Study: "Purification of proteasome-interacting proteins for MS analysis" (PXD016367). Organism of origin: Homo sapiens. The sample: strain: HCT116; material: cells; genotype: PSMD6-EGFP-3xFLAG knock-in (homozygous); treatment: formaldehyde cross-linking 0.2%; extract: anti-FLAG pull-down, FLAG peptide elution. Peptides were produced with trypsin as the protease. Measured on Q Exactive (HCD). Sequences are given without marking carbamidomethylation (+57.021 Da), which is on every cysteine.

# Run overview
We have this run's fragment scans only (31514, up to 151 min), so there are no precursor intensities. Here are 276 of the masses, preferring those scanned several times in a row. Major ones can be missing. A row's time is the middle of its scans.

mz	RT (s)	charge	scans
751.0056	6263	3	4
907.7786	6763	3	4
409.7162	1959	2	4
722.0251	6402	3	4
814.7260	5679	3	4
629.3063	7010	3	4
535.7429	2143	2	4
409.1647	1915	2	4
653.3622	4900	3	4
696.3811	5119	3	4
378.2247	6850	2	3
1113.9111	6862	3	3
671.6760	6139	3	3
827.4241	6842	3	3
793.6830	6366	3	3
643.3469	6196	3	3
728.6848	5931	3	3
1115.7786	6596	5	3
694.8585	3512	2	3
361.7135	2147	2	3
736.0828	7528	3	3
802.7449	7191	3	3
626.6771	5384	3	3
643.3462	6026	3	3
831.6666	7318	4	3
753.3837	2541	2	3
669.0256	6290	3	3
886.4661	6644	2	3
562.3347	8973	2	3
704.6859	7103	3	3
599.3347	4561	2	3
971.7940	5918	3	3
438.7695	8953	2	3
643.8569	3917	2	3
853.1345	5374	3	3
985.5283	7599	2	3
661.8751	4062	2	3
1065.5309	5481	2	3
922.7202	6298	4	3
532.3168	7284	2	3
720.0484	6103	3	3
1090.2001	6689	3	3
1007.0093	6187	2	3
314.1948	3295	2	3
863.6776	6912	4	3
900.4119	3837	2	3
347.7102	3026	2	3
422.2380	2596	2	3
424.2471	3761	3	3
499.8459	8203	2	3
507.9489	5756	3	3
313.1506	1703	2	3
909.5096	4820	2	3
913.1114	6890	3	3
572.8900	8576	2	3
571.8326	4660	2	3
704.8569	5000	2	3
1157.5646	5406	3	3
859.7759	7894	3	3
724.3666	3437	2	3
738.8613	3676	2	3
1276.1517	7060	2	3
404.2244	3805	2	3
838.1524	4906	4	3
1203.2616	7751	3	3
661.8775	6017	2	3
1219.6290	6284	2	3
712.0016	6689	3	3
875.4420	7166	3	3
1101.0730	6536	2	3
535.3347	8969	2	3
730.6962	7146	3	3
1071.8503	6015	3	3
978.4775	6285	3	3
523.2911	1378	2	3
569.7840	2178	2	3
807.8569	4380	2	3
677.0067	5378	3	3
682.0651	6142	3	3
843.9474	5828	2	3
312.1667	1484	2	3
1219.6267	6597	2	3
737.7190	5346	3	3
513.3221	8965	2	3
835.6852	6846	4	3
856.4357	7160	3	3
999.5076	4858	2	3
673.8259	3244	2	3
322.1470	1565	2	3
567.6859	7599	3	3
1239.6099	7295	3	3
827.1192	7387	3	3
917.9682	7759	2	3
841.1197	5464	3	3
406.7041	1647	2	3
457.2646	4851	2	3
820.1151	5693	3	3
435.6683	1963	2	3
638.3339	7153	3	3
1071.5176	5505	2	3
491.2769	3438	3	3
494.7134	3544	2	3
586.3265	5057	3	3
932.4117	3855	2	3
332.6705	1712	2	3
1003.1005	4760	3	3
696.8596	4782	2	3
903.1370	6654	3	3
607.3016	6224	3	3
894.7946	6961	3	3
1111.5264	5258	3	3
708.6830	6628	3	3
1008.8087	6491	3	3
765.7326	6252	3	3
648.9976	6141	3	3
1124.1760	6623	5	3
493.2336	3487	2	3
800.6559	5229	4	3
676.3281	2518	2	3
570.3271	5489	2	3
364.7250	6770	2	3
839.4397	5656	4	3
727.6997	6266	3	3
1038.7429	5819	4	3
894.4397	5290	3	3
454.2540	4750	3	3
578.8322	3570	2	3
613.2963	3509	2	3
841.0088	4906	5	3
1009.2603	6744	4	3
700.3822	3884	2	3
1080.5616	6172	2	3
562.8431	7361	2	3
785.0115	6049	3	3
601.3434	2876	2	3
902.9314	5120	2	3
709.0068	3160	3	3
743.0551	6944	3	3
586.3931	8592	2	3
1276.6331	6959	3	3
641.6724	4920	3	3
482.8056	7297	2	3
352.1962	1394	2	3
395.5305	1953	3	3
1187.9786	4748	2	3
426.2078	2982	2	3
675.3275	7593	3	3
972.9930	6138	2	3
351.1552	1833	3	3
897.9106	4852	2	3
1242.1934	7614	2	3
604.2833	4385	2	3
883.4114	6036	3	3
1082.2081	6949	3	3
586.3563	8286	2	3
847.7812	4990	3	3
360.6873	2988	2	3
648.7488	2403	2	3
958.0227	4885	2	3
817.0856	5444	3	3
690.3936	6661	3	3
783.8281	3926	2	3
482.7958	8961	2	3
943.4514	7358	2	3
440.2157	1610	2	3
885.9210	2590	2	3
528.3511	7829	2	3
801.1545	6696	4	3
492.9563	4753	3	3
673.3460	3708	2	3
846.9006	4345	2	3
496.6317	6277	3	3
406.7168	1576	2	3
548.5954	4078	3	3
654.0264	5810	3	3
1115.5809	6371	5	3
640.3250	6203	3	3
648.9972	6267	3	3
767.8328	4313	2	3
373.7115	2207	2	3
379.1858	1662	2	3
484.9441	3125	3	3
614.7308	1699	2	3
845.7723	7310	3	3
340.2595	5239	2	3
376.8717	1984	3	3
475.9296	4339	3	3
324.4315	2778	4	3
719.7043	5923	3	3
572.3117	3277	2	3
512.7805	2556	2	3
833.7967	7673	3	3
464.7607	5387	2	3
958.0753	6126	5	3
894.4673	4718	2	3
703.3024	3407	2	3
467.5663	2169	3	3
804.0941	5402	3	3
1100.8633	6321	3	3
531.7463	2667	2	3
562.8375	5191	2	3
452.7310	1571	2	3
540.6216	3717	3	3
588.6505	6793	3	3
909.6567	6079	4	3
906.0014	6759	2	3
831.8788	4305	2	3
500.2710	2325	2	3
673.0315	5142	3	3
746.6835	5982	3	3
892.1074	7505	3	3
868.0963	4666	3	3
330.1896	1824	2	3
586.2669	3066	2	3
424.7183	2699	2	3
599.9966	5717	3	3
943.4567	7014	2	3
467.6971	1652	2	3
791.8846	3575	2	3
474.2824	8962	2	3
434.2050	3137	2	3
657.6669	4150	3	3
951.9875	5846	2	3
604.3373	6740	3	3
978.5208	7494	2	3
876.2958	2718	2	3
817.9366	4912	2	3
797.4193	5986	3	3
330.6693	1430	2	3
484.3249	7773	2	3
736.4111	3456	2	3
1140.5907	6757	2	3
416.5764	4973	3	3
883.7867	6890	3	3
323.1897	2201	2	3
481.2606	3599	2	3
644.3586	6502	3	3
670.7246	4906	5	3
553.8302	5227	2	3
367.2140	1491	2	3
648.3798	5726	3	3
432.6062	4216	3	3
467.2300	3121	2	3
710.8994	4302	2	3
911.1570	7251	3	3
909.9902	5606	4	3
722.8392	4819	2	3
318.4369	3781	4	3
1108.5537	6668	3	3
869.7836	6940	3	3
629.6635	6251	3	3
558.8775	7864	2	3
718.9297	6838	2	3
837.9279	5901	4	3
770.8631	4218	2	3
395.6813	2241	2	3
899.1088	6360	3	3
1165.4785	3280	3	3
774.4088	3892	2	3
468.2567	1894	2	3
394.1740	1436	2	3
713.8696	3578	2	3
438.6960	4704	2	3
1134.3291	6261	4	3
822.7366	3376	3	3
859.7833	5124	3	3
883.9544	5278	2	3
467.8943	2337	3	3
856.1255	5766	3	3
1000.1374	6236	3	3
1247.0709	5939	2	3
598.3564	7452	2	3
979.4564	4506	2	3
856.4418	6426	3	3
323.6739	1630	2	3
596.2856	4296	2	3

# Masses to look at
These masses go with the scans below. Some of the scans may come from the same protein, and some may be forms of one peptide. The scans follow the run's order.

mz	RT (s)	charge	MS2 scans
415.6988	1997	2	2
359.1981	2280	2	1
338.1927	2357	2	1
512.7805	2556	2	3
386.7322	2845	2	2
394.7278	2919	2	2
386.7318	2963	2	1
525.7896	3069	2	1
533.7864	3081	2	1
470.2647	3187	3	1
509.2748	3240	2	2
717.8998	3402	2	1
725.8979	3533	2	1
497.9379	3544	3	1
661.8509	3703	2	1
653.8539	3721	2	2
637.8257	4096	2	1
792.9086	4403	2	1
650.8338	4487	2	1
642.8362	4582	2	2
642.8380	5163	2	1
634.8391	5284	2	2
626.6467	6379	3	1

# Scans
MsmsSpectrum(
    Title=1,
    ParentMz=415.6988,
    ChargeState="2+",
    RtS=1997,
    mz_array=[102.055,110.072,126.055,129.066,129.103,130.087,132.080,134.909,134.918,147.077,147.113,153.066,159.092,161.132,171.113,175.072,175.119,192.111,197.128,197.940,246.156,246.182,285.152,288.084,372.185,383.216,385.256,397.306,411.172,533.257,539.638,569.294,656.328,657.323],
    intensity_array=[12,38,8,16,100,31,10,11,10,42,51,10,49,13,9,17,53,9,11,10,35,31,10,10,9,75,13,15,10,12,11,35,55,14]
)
Peak identities: H immonium 110.072, a(2) 147.077, W immonium 159.092, b(2) 175.072, y(1) 175.119, y(2) 246.156, y(4)^2 285.152, y(6)^2 372.185, y(3) 383.216, y(4) 569.294, y(5) 656.328
Candidates, best first:
- SSSWHAR: near certain

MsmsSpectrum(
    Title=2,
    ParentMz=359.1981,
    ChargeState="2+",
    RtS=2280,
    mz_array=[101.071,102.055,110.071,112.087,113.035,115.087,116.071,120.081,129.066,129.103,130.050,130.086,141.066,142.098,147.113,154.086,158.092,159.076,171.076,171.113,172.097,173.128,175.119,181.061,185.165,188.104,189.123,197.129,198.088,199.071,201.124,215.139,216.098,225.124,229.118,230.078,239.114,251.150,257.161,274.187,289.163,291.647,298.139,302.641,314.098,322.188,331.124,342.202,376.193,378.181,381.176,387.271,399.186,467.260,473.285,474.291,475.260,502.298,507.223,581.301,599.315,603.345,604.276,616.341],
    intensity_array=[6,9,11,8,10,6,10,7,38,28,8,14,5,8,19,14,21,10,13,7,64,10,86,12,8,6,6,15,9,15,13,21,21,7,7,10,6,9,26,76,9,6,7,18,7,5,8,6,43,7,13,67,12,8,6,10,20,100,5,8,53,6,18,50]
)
Peak identities: a(1) 102.055, R-NH3 immonium 112.087, y(1)-NH3 158.092, y(1) 175.119, a(2) 215.139, b(2)-H2O 225.124, y(3) 289.163, b(3) 342.202, y(4) 376.193, y(5) 475.260
Candidates, best first:
- ELVSGGR: toss-up
- ELVGSGR: long shot
More than one sequence is compatible with the scan.

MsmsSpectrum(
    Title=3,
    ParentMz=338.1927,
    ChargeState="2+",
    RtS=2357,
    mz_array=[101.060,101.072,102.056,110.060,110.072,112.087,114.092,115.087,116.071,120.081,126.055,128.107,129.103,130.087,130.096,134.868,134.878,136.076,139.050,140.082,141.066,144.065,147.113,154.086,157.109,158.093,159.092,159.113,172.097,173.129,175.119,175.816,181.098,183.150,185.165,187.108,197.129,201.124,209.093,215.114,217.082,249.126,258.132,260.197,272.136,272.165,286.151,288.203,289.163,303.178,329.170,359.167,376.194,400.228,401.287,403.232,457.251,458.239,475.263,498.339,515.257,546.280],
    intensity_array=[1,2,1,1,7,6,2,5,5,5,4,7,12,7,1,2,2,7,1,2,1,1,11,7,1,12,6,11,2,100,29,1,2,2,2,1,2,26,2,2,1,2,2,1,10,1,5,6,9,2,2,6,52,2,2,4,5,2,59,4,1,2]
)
Peak identities: R-NH3 immonium 112.087, y(1)-H2O 157.109, y(1)-NH3 158.093, int VS-CO 159.113, a(2) 173.129, y(1) 175.119, int VS 187.108, b(2) 201.124, y(2)-NH3 215.114, y(3)-NH3 272.136, y(3) 289.163, y(4)-NH3 359.167, y(4) 376.194, y(5)-H2O 457.251, y(5)-NH3 458.239, y(5) 475.263
Candidates, best first:
- SLVSGGR: very likely

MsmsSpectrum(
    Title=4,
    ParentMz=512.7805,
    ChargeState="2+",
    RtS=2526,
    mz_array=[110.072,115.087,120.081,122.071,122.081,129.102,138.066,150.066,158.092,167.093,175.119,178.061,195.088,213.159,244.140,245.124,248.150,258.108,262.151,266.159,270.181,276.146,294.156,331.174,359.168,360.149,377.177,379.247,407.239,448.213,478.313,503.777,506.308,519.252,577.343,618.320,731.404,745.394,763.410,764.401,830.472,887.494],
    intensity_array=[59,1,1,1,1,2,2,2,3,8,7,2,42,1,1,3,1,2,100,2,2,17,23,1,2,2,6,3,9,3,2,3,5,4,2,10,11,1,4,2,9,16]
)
Peak identities: H immonium 110.072, y(1)-NH3 158.092, a(2) 167.093, y(1) 175.119, b(2) 195.088, int VI 213.159, y(2)-H2O 244.140, y(2)-NH3 245.124, int AAD 258.108, y(2) 262.151, a(3) 266.159, int GVI 270.181, b(3)-H2O 276.146, b(3) 294.156, y(3)-H2O 359.168, y(3)-NH3 360.149, y(3) 377.177, a(4) 379.247, b(4) 407.239, y(4) 448.213, a(5) 478.313, prec-H2O^2 503.777, b(5) 506.308, y(5) 519.252, b(6) 577.343, y(6) 618.320, y(7) 731.404, b(8)-H2O 745.394, b(8) 763.410, y(8) 830.472, y(9) 887.494
Candidates, best first:
- HGVIVAADSR: near certain

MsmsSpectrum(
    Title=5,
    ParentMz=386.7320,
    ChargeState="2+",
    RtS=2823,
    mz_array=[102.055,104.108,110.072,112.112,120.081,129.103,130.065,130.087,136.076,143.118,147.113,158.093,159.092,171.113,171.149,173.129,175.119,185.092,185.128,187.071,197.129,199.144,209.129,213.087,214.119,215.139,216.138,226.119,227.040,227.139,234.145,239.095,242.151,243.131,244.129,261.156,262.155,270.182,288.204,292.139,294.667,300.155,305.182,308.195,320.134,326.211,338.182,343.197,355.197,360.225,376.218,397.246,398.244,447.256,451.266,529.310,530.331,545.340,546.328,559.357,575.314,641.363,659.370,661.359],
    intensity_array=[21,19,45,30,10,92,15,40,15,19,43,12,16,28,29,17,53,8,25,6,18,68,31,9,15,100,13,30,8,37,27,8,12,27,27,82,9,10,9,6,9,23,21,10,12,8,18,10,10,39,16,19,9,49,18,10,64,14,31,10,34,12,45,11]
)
Peak identities: no ion series assigned
Candidates, best first: unassigned

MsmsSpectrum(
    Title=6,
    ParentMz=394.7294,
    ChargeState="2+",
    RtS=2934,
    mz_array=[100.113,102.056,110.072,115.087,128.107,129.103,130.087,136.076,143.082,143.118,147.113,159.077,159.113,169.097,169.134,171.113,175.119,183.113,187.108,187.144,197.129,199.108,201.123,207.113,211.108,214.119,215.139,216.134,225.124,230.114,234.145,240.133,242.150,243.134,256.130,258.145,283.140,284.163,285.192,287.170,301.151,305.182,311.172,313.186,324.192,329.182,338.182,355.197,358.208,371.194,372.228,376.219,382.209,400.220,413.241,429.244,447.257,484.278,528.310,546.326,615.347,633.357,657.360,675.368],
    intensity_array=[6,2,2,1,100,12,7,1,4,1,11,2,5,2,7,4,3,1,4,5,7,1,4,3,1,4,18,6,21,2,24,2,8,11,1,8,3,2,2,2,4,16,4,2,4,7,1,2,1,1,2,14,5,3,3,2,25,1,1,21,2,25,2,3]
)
Peak identities: int AA-CO 115.087, a(1) 128.107, y(1)-H2O 129.103, y(1)-NH3 130.087, int AA 143.082, int VA-CO 143.118, y(1) 147.113, int AS 159.077, int SV-CO 159.113, int SV-H2O 169.097, int VA 171.113, int SV 187.108, int AAA 214.119, a(2) 215.139, y(2)-H2O 216.134, b(2)-H2O 225.124, int AAS 230.114, y(2) 234.145, int SVA-H2O 240.133, int VAA 242.150, b(2) 243.134, int SVA 258.145, y(3)-H2O 287.170, int AAAS 301.151, y(3) 305.182, int VAAA 313.186, b(3)-H2O 324.192, int SVAA 329.182, y(4)-H2O 358.208, y(4) 376.219, b(4) 413.241, y(5)-H2O 429.244, y(5) 447.257, b(5) 484.278, y(6)-H2O 528.310, y(6) 546.326, y(7)-H2O 615.347, y(7) 633.357
Candidates, best first:
- (ac)-ISVAAASK: very likely

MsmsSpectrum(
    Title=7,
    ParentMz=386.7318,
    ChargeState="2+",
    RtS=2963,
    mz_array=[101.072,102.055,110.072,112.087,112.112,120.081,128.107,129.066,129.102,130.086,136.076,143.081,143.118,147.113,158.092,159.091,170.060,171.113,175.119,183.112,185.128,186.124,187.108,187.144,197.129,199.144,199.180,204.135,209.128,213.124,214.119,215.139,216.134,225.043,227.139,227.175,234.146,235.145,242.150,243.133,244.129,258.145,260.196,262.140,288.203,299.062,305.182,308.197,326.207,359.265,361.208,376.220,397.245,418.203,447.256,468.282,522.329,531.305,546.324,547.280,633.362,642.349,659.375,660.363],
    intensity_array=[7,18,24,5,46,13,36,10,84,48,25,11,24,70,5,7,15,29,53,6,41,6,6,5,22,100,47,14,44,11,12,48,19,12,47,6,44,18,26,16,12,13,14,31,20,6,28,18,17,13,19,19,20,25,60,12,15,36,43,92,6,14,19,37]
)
Against scan 6, the neutral mass is about 16.00 Da lighter. The peaks in common include that scan's y(1), y(2), y(3), y(4), y(5), y(6) and y(7). Moved by the same mass: that scan's b(2) to 227.139, b(4) to 397.245, b(5) to 468.282.
Peak identities: a(1) 112.112, y(1)-H2O 129.102, y(1)-NH3 130.086, y(1) 147.113, a(2) 199.144, b(2)-H2O 209.128, int AAA 214.119, y(2)-H2O 216.134, b(2) 227.139, y(2) 234.146, int VAA 242.150, int SVA 258.145, y(3) 305.182, b(3)-H2O 308.197, b(3) 326.207, y(4) 376.220, b(4) 397.245, y(5) 447.256, b(5) 468.282, y(6) 546.324, y(7) 633.362
Candidates, best first:
- (+26)-ISVAAASK: very likely

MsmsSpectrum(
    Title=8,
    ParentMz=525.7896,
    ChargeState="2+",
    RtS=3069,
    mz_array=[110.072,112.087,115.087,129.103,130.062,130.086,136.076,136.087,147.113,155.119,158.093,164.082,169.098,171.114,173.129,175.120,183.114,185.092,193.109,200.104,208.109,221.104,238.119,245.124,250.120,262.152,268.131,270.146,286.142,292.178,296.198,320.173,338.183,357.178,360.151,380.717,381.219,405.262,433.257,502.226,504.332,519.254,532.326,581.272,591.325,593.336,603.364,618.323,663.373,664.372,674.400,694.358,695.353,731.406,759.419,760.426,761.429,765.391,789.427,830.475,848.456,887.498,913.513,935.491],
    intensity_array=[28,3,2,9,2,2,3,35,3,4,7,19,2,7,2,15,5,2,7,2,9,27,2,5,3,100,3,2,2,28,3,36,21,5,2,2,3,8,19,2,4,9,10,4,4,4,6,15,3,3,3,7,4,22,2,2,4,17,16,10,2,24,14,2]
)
Compared with scan 4, the neutral mass is about 26.02 Da heavier. Recurring here: scan 4's y(1), y(2), y(5), y(6), y(7), y(8) and y(9). Moved by the same mass: that scan's b(2) to 221.104, b(3) to 320.173, b(4) to 433.257, b(5) to 532.326, b(6) to 603.364.
Peak identities: H immonium 110.072, R-NH3 immonium 112.087, a(1) 136.087, y(1)-NH3 158.093, b(1) 164.082, int VA 171.114, y(1) 175.120, a(2) 193.109, b(2) 221.104, y(2)-NH3 245.124, y(2) 262.152, a(3) 292.178, b(3) 320.173, int VAAD 357.178, y(3)-NH3 360.151, a(4) 405.262, b(4) 433.257, y(5)-NH3 502.226, a(5) 504.332, y(5) 519.254, b(5) 532.326, b(6) 603.364, y(6) 618.323, b(7) 674.400, y(7) 731.406, a(8) 761.429, b(8) 789.427, y(8) 830.475, y(9) 887.498
Candidates, best first:
- (+26)-HGVIVAADSR: very likely

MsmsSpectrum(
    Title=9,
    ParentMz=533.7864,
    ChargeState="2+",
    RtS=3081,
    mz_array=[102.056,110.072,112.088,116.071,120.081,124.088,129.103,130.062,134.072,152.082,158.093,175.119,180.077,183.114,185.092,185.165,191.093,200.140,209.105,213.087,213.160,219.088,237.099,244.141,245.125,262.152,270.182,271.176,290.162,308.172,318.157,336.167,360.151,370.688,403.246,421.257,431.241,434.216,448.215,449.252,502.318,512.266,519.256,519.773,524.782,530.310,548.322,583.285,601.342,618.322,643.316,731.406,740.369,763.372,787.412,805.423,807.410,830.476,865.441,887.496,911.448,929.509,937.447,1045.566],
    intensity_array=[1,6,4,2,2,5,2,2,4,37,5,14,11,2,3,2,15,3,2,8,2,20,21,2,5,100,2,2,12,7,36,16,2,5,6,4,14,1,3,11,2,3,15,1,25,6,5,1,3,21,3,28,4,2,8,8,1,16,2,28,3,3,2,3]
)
Compared with scan 4, the neutral mass is about 42.01 Da heavier. The peaks in common include scan 4's y(1), y(2), y(4), y(5), y(6), y(7), y(8) and y(9). Shifted by that mass: scan 4's b(2) to 237.099, b(3) to 336.167, b(4) to 449.252, b(5) to 548.322, b(8) to 805.423.
Peak identities: H immonium 110.072, R-NH3 immonium 112.088, a(1) 152.082, y(1)-NH3 158.093, y(1) 175.119, b(1) 180.077, int VI-CO 185.165, a(2) 209.105, int VI 213.160, b(2)-H2O 219.088, b(2) 237.099, y(2)-H2O 244.141, y(2)-NH3 245.125, y(2) 262.152, int GVI 270.182, a(3) 308.172, b(3)-H2O 318.157, b(3) 336.167, y(3)-NH3 360.151, a(4) 421.257, b(4)-H2O 431.241, y(4) 448.215, b(4) 449.252, y(5) 519.256, prec-H2O^2 524.782, b(5)-H2O 530.310, b(5) 548.322, b(6)-H2O 601.342, y(6) 618.322, y(7) 731.406, b(8)-H2O 787.412, b(8) 805.423, y(8) 830.476, y(9) 887.496
Candidates, best first:
- (ac)-HGVIVAADSR: very likely

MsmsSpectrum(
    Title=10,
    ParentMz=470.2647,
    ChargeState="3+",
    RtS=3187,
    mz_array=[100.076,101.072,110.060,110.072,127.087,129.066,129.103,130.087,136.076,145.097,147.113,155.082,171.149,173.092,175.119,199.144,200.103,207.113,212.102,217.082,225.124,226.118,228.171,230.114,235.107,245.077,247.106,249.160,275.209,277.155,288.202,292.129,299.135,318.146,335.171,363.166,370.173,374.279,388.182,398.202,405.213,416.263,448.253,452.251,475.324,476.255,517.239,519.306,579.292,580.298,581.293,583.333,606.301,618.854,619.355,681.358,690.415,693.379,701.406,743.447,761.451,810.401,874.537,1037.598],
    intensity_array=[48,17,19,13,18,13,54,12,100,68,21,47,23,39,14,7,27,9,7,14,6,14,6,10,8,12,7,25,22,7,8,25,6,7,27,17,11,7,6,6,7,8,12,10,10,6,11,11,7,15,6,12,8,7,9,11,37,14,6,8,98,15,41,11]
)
Peak identities: Q immonium 101.072, int AG 129.066, y(1)-H2O 129.103, y(1)-NH3 130.087, Y immonium 136.076, a(2) 145.097, y(1) 147.113, b(2)-H2O 155.082, b(2) 173.092, int AGA 200.103, int AY-CO 207.113, int QT-H2O 212.102, b(3)-H2O 226.118, int VK 228.171, int QT 230.114, int AY 235.107, int YI-CO 249.160, y(2) 275.209, int YI 277.155, int GAY 292.129, int AGAY 363.166, y(3) 374.279, int ASQT 388.182, int GAYI 405.213, y(4) 475.324, b(6)-H2O 517.239, y(9)^2 519.306, y(11)^2 583.333, y(12)^2 618.854, y(12)^2 iso1 619.355, y(6) 690.415, y(7)-H2O 743.447, y(7) 761.451, y(8) 874.537, y(9) 1037.598
Candidates, best first:
- ATAGAYIASQTVKK: near certain

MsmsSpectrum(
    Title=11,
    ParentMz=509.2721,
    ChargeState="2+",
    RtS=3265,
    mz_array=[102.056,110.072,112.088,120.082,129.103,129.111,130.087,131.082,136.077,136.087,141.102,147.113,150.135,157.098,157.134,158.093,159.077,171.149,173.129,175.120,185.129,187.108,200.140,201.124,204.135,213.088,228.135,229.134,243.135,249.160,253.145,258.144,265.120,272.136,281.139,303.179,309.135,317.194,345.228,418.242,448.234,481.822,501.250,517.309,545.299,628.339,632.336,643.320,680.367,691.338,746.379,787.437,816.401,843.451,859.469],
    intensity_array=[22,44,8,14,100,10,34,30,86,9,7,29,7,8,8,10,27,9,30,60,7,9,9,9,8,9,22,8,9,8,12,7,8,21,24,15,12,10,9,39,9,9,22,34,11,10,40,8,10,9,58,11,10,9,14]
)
Peak identities: R-NH3 immonium 112.088, a(2) 131.082, y(1)-NH3 158.093, b(2) 159.077, y(1) 175.120, y(2)-NH3 229.134, y(3) 317.194, y(4) 418.242, y(5) 517.309, y(6) 632.336, y(7) 746.379, y(8) 859.469
Candidates, best first:
- SALNDVTAAR: very likely

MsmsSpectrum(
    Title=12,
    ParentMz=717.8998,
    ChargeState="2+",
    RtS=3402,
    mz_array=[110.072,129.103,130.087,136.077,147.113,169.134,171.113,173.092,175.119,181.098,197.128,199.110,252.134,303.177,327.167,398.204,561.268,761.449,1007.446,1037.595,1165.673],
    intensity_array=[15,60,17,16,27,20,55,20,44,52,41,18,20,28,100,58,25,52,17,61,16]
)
Against scan 10, the neutral mass is about 26.01 Da heavier. The peaks in common include that scan's y(1), y(7) and y(9). Shifted by that mass: scan 10's b(2) to 199.110.
Peak identities: y(1)-H2O 129.103, y(1)-NH3 130.087, Y immonium 136.077, y(1) 147.113, a(2) 171.113, int TA 173.092, b(2)-H2O 181.098, b(2) 199.110, b(3)-H2O 252.134, b(4) 327.167, b(5) 398.204, b(6) 561.268, y(7) 761.449, y(9) 1037.595, y(11) 1165.673
Candidates, best first:
- (+26)-ATAGAYIASQTVKK: very likely

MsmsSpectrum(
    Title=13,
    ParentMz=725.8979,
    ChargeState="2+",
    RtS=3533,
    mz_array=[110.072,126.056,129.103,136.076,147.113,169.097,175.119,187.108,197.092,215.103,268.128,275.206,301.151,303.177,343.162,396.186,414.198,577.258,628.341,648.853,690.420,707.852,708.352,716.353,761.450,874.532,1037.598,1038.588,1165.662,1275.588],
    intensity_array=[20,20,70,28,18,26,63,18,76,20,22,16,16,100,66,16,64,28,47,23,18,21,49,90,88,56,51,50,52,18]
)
Against scan 10, the neutral mass is about 42.01 Da heavier. Recurring here: scan 10's y(1), y(2), y(6), y(7), y(8) and y(9). Shifted by that mass: scan 10's b(2) to 215.103.
Peak identities: y(1)-H2O 129.103, Y immonium 136.076, y(1) 147.113, a(2) 187.108, b(2)-H2O 197.092, b(2) 215.103, b(3)-H2O 268.128, y(2) 275.206, int TAGA 301.151, b(4) 343.162, b(5)-H2O 396.186, b(5) 414.198, b(6) 577.258, y(6) 690.420, y(7) 761.450, y(8) 874.532, y(9) 1037.598, y(11) 1165.662
Candidates, best first:
- (ac)-ATAGAYIASQTVKK: very likely

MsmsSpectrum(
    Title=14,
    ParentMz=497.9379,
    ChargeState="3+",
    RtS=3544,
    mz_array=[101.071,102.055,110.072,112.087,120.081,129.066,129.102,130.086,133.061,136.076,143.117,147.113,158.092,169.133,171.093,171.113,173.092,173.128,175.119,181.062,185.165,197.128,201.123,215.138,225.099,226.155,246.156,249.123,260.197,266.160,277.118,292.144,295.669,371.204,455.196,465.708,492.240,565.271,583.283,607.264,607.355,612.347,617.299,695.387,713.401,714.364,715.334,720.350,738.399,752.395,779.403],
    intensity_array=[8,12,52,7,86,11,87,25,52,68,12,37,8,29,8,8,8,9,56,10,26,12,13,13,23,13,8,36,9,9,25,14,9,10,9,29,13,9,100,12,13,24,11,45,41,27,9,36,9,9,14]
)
Peak identities: H immonium 110.072, y(1)-H2O 129.102, y(1)-NH3 130.086, y(1) 147.113, b(2) 226.155, y(2)-H2O 266.160, y(5)^2 292.144, y(3) 371.204, y(5)-H2O 565.271, y(5) 583.283, b(5) 612.347, b(6)-H2O 695.387, b(6) 713.401, y(7) 779.403
Candidates, best first:
- KPSWLTPVPDSHK: near certain

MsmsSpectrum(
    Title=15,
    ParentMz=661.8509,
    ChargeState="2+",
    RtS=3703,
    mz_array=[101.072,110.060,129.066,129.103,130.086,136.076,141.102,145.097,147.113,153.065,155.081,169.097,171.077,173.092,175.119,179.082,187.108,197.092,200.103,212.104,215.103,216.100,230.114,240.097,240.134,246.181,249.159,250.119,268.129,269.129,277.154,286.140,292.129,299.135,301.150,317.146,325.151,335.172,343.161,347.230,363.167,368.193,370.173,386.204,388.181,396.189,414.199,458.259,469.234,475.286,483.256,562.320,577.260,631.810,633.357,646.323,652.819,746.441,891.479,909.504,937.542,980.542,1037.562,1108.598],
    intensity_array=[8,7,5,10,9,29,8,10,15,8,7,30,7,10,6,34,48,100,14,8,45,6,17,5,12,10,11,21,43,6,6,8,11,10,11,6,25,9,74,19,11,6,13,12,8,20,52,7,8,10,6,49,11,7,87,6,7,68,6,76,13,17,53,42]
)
Compared with scan 13, the neutral mass is about 128.09 Da lighter. Recurring here: scan 13's b(2), b(4), b(5), b(6) and y(1). Shifted by that mass: that scan's y(6) to 562.320 (y(5) here), y(7) to 633.357 (y(6) here), y(8) to 746.441 (y(7) here), y(9) to 909.504 (y(8) here), y(11) to 1037.562 (y(10) here).
Peak identities: Q immonium 101.072, int AG 129.066, y(1)-H2O 129.103, y(1)-NH3 130.086, Y immonium 136.076, int TA-CO 145.097, y(1) 147.113, int TA-H2O 155.081, int TA 173.092, a(2) 187.108, b(2)-H2O 197.092, int AGA 200.103, int QT-H2O 212.104, b(2) 215.103, int SQ 216.100, int QT 230.114, y(2) 246.181, int YI-CO 249.159, b(3)-H2O 268.129, int YI 277.154, b(3) 286.140, int GAY 292.129, int SQT-H2O 299.135, int TAGA 301.150, int SQT 317.146, b(4)-H2O 325.151, b(4) 343.161, y(3) 347.230, int AGAY 363.167, a(5) 386.204, int ASQT 388.181, b(5)-H2O 396.189, b(5) 414.199, y(4)-NH3 458.259, y(4) 475.286, y(5) 562.320, b(6) 577.260, y(6) 633.357, y(7) 746.441, y(8) 909.504, y(9) 980.542, y(10) 1037.562, y(11) 1108.598
Candidates, best first:
- (ac)-ATAGAYIASQTVK: very likely

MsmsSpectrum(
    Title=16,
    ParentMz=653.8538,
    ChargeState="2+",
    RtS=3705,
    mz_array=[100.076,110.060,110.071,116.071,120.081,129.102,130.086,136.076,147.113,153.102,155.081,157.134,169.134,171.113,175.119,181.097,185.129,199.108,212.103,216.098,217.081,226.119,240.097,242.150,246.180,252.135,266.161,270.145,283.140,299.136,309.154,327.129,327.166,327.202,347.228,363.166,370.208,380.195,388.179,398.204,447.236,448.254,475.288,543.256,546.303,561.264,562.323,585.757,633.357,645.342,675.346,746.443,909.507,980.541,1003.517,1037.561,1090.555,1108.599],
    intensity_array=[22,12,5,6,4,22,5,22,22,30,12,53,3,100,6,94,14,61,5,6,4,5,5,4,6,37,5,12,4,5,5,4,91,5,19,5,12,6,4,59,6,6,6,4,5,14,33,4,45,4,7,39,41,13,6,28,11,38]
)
Compared with scan 12, the neutral mass is about 128.09 Da lighter. Shared peaks include scan 12's b(2), b(4), b(5), b(6) and y(1). Shifted by that mass: scan 12's y(7) to 633.357 (y(6) here), y(9) to 909.507 (y(8) here), y(11) to 1037.561 (y(10) here).
Peak identities: y(1)-H2O 129.102, y(1)-NH3 130.086, Y immonium 136.076, y(1) 147.113, int IA-CO 157.134, a(2) 171.113, b(2)-H2O 181.097, int IA 185.129, b(2) 199.108, int SQ 216.098, a(3) 242.150, y(2) 246.180, b(3)-H2O 252.135, b(3) 270.145, b(4)-H2O 309.154, b(4) 327.166, y(3) 347.228, int AGAY 363.166, a(5) 370.208, b(5)-H2O 380.195, b(5) 398.204, y(4) 475.288, b(6)-H2O 543.256, b(6) 561.264, y(5) 562.323, y(6) 633.357, prec-NH3^2 645.342, y(7) 746.443, y(8) 909.507, y(9) 980.541, y(10) 1037.561, y(11) 1108.599
Candidates, best first:
- (+26)-ATAGAYIASQTVK: very likely

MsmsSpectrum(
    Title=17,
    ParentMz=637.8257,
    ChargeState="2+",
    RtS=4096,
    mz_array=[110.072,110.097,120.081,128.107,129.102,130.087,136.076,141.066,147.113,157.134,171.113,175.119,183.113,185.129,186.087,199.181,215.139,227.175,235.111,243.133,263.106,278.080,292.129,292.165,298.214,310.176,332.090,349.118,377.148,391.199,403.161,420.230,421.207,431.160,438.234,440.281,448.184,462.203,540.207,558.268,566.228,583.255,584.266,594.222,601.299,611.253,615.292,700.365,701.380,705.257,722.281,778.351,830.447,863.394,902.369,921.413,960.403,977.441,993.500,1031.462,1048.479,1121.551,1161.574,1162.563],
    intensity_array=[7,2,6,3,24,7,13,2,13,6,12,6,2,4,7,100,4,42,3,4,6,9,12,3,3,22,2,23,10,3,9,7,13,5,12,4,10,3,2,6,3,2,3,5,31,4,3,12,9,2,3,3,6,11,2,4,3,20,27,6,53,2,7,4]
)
Peak identities: y(1)-H2O 129.102, y(1)-NH3 130.087, Y immonium 136.076, y(1) 147.113, int LA-CO 157.134, int LA 185.129, int AN 186.087, a(2) 199.181, b(2) 227.175, int M(diox)V-CO 235.111, int M(diox)V 263.106, int NM(diox) 278.080, int YQ 292.129, y(2)-H2O 292.165, b(3) 298.214, y(2) 310.176, int ANM(diox) 349.118, int NM(diox)V 377.148, int VYQ 391.199, y(3)-NH3 421.207, y(3) 438.234, int ANM(diox)V 448.184, int LANM(diox) 462.203, y(4) 601.299, y(5) 700.365, y(6) 863.394, y(7) 977.441, y(8) 1048.479
Candidates, best first:
- LLANM(diox)VYQYK: very likely

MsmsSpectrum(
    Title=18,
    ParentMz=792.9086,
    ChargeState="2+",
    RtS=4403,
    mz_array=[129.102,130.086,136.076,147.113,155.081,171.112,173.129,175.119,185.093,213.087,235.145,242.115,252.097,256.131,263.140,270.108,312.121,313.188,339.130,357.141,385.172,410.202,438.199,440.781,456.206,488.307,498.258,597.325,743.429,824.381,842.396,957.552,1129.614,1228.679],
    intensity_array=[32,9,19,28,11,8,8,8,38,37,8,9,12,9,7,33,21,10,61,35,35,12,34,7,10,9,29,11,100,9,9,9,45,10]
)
Peak identities: y(1)-H2O 129.102, y(1)-NH3 130.086, y(1) 147.113, int PG 155.081, a(2) 185.093, b(2) 213.087, a(3) 242.115, b(3)-H2O 252.097, int PSA 256.131, b(3) 270.108, b(4)-H2O 339.130, b(4) 357.141, int PSAE 385.172, b(5)-H2O 438.199, b(5) 456.206, y(4) 488.307, int PSAEL 498.258, int PSAELV 597.325, y(7) 743.429, b(9)-H2O 824.381, b(9) 842.396, y(9) 957.552, y(11) 1129.614, y(12) 1228.679
Candidates, best first:
- DPGSVGDTIPSAELVK: near certain

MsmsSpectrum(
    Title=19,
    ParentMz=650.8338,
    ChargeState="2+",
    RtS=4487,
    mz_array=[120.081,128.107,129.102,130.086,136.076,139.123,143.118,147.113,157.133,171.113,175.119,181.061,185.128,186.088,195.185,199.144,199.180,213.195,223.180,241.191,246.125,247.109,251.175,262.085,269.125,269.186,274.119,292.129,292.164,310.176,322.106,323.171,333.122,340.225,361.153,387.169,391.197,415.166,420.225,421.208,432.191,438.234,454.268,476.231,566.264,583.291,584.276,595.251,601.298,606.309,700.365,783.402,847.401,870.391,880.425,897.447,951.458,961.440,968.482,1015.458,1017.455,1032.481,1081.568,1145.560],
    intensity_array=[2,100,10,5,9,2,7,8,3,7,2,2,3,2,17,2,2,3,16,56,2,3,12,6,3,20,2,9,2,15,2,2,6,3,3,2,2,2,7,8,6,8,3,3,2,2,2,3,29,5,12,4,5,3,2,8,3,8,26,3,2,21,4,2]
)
Compared with scan 17, this peptide measures about 26.02 Da heavier. Shared peaks include that scan's y(1), y(2) and y(3).
Peak identities: a(1) 128.107, y(1)-H2O 129.102, y(1)-NH3 130.086, Y immonium 136.076, y(1) 147.113, int LA-CO 157.133, int LA 185.128, int AN 186.088, a(2) 241.191, int M(ox)V 247.109, b(2)-H2O 251.175, int NM(ox) 262.085, b(2) 269.186, int YQ 292.129, y(2)-H2O 292.164, y(2) 310.176, int ANM(ox) 333.122, b(3) 340.225, int NM(ox)V 361.153, int VYQ 391.197, y(3)-H2O 420.225, y(3)-NH3 421.208, int ANM(ox)V 432.191, y(3) 438.234, b(4) 454.268, b(5)-H2O 583.291, b(5)-NH3 584.276, b(5) 601.298, b(6) 700.365, y(6)-CH4SO 783.402, y(6) 847.401, y(7)-CH4SO 897.447, y(7) 961.440, y(8)-CH4SO 968.482, y(8)-NH3 1015.458, y(8) 1032.481, y(9)-CH4SO 1081.568, y(9) 1145.560
Candidates, best first:
- (ac)-LLANM(ox)VYQYK: very likely

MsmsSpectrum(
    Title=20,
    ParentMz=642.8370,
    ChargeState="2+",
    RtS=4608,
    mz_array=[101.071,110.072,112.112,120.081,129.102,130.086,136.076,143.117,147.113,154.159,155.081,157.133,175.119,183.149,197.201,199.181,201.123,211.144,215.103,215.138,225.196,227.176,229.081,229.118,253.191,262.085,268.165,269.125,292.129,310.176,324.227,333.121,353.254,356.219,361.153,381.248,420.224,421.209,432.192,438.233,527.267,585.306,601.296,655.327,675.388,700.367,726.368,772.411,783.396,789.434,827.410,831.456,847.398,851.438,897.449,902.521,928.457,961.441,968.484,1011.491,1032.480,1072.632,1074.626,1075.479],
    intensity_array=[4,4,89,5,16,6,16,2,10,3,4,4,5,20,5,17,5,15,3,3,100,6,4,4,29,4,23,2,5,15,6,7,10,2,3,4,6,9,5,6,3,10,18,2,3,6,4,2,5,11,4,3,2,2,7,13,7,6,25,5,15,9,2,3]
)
Compared with scan 19, this peptide measures about 15.99 Da lighter. The peaks in common include scan 19's y(1), y(2), y(3), y(6), y(7) and y(8). Shifted by that mass: that scan's b(2) to 253.191, b(3) to 324.227, b(5) to 585.306.
Peak identities: Q immonium 101.071, a(1) 112.112, y(1)-H2O 129.102, y(1)-NH3 130.086, Y immonium 136.076, y(1) 147.113, a(2) 225.196, b(2) 253.191, int NM(ox) 262.085, int YQ 292.129, y(2) 310.176, b(3) 324.227, int ANM(ox) 333.121, int NM(ox)V 361.153, y(3)-H2O 420.224, y(3)-NH3 421.209, int ANM(ox)V 432.192, y(3) 438.233, b(5) 585.306, y(4) 601.296, y(5) 700.367, y(6) 847.398, y(7)-CH4SO 897.449, y(7) 961.441, y(8)-CH4SO 968.484, y(8) 1032.480
Candidates, best first:
- (+26)-LLANM(ox)VYQYK: very likely

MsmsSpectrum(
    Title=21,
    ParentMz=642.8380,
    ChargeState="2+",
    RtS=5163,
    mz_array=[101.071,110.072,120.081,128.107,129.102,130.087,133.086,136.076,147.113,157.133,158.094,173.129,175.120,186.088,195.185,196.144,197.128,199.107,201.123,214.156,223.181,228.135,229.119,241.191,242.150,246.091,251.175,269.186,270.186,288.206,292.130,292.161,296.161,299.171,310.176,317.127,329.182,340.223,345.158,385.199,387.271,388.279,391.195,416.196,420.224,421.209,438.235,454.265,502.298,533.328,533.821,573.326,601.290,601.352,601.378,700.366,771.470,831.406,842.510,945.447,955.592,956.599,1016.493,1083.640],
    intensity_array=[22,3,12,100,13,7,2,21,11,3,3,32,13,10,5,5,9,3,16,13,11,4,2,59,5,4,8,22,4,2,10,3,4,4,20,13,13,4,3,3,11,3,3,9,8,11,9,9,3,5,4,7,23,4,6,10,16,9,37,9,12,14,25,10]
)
Against scan 19, the neutral mass is about 15.99 Da lighter. The peaks in common include that scan's b(2), b(3), b(4), y(1), y(2) and y(3). Moved by the same mass: scan 19's y(6) to 831.406, y(7) to 945.447, y(8) to 1016.493.
Peak identities: Q immonium 101.071, a(1) 128.107, y(1)-H2O 129.102, y(1)-NH3 130.087, Y immonium 136.076, y(1) 147.113, int AN-CO 158.094, int AN 186.088, a(2) 241.191, int NM 246.091, b(2)-H2O 251.175, b(2) 269.186, int YQ 292.130, int LAN 299.171, y(2) 310.176, int ANM 317.127, b(3) 340.223, int NMV 345.158, int VYQ 391.195, int ANMV 416.196, y(3)-H2O 420.224, y(3)-NH3 421.209, y(3) 438.235, b(4) 454.265, y(5) 700.366, y(6) 831.406, y(7) 945.447, y(8) 1016.493
Candidates, best first:
- (ac)-LLANMVYQYK: very likely

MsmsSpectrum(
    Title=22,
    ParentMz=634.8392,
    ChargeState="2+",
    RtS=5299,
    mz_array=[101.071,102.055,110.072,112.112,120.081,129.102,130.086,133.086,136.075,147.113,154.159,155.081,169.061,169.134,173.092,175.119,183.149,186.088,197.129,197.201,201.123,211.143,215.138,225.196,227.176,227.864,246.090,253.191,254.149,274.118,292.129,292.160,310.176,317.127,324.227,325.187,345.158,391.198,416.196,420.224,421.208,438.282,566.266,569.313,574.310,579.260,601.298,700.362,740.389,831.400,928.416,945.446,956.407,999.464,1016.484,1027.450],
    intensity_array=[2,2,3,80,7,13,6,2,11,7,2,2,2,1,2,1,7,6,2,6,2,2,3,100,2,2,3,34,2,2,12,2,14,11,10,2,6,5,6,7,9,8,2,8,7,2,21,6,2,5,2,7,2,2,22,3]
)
Against scan 20, this peptide measures about 16.00 Da lighter. The peaks in common include that scan's b(2), b(3), y(1), y(2), y(4) and y(5). Shifted by that mass: that scan's b(5) to 569.313, y(6) to 831.400, y(7) to 945.446, y(8) to 1016.484.
Peak identities: Q immonium 101.071, a(1) 112.112, y(1)-H2O 129.102, y(1)-NH3 130.086, Y immonium 136.075, y(1) 147.113, int AN 186.088, a(2) 225.196, int NM 246.090, b(2) 253.191, int YQ 292.129, y(2) 310.176, int ANM 317.127, b(3) 324.227, int NMV 345.158, int VYQ 391.198, int ANMV 416.196, y(3)-H2O 420.224, y(3)-NH3 421.208, b(5) 569.313, y(4) 601.298, y(5) 700.362, y(6) 831.400, y(7)-NH3 928.416, y(7) 945.446, y(8)-NH3 999.464, y(8) 1016.484
Candidates, best first:
- (+26)-LLANMVYQYK: very likely

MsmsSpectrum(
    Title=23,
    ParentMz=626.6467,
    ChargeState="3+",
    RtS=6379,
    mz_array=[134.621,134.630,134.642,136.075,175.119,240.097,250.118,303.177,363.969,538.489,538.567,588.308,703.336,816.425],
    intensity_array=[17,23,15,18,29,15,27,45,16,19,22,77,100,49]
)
Peak identities: Y immonium 136.075, y(1) 175.119, a(2) 250.118, y(2) 303.177, y(5) 588.308, y(6) 703.336, y(7) 816.425
Candidates, best first:
- NYENLVDTLLDGVEQR: very likely

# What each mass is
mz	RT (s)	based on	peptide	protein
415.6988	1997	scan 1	SSSWHAR	PSME4
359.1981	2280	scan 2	ELVSGGR (uncertain)	-
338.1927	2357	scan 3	SLVSGGR	PSME4
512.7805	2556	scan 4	HGVIVAADSR	PSMB5
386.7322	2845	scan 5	unknown	-
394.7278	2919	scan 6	(ac)-ISVAAASK	PSMB5
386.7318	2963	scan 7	(+26)-ISVAAASK	PSMB5
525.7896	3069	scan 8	(+26)-HGVIVAADSR	PSMB5
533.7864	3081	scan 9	(ac)-HGVIVAADSR	PSMB5
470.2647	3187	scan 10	ATAGAYIASQTVKK	PSMB5
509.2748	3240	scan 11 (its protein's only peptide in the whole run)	SALNDVTAAR	TTC4 (rests on one peptide)
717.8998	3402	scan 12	(+26)-ATAGAYIASQTVKK	PSMB5
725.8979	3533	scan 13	(ac)-ATAGAYIASQTVKK	PSMB5
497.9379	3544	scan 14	KPSWLTPVPDSHK	PSME4
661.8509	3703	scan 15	(ac)-ATAGAYIASQTVK	PSMB5
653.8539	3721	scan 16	(+26)-ATAGAYIASQTVK	PSMB5
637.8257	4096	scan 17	LLANM(diox)VYQYK	PSMB5
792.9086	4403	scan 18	DPGSVGDTIPSAELVK	PSME4
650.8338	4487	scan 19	(ac)-LLANM(ox)VYQYK	PSMB5
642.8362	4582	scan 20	(+26)-LLANM(ox)VYQYK	PSMB5
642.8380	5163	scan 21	(ac)-LLANMVYQYK	PSMB5
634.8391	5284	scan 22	(+26)-LLANMVYQYK	PSMB5
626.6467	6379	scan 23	NYENLVDTLLDGVEQR	PSME4

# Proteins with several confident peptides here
- Scans 1, 3, 14, 18 and 23: 5 peptides of Proteasome activator complex subunit 4 (PSME4, Q14997). These scans cover residues 375-387, 466-472, 1142-1157, 1652-1658 and 1743-1758 of its 1843 residues.
- Scans 4, 6, 7, 8, 9, 10, 12, 13, 15, 16, 17, 19, 20, 21 and 22: 5 peptides of Proteasome subunit beta type-5 (PSMB5, P28074). These scans cover residues 69-92 and 133-150 of its 263 residues.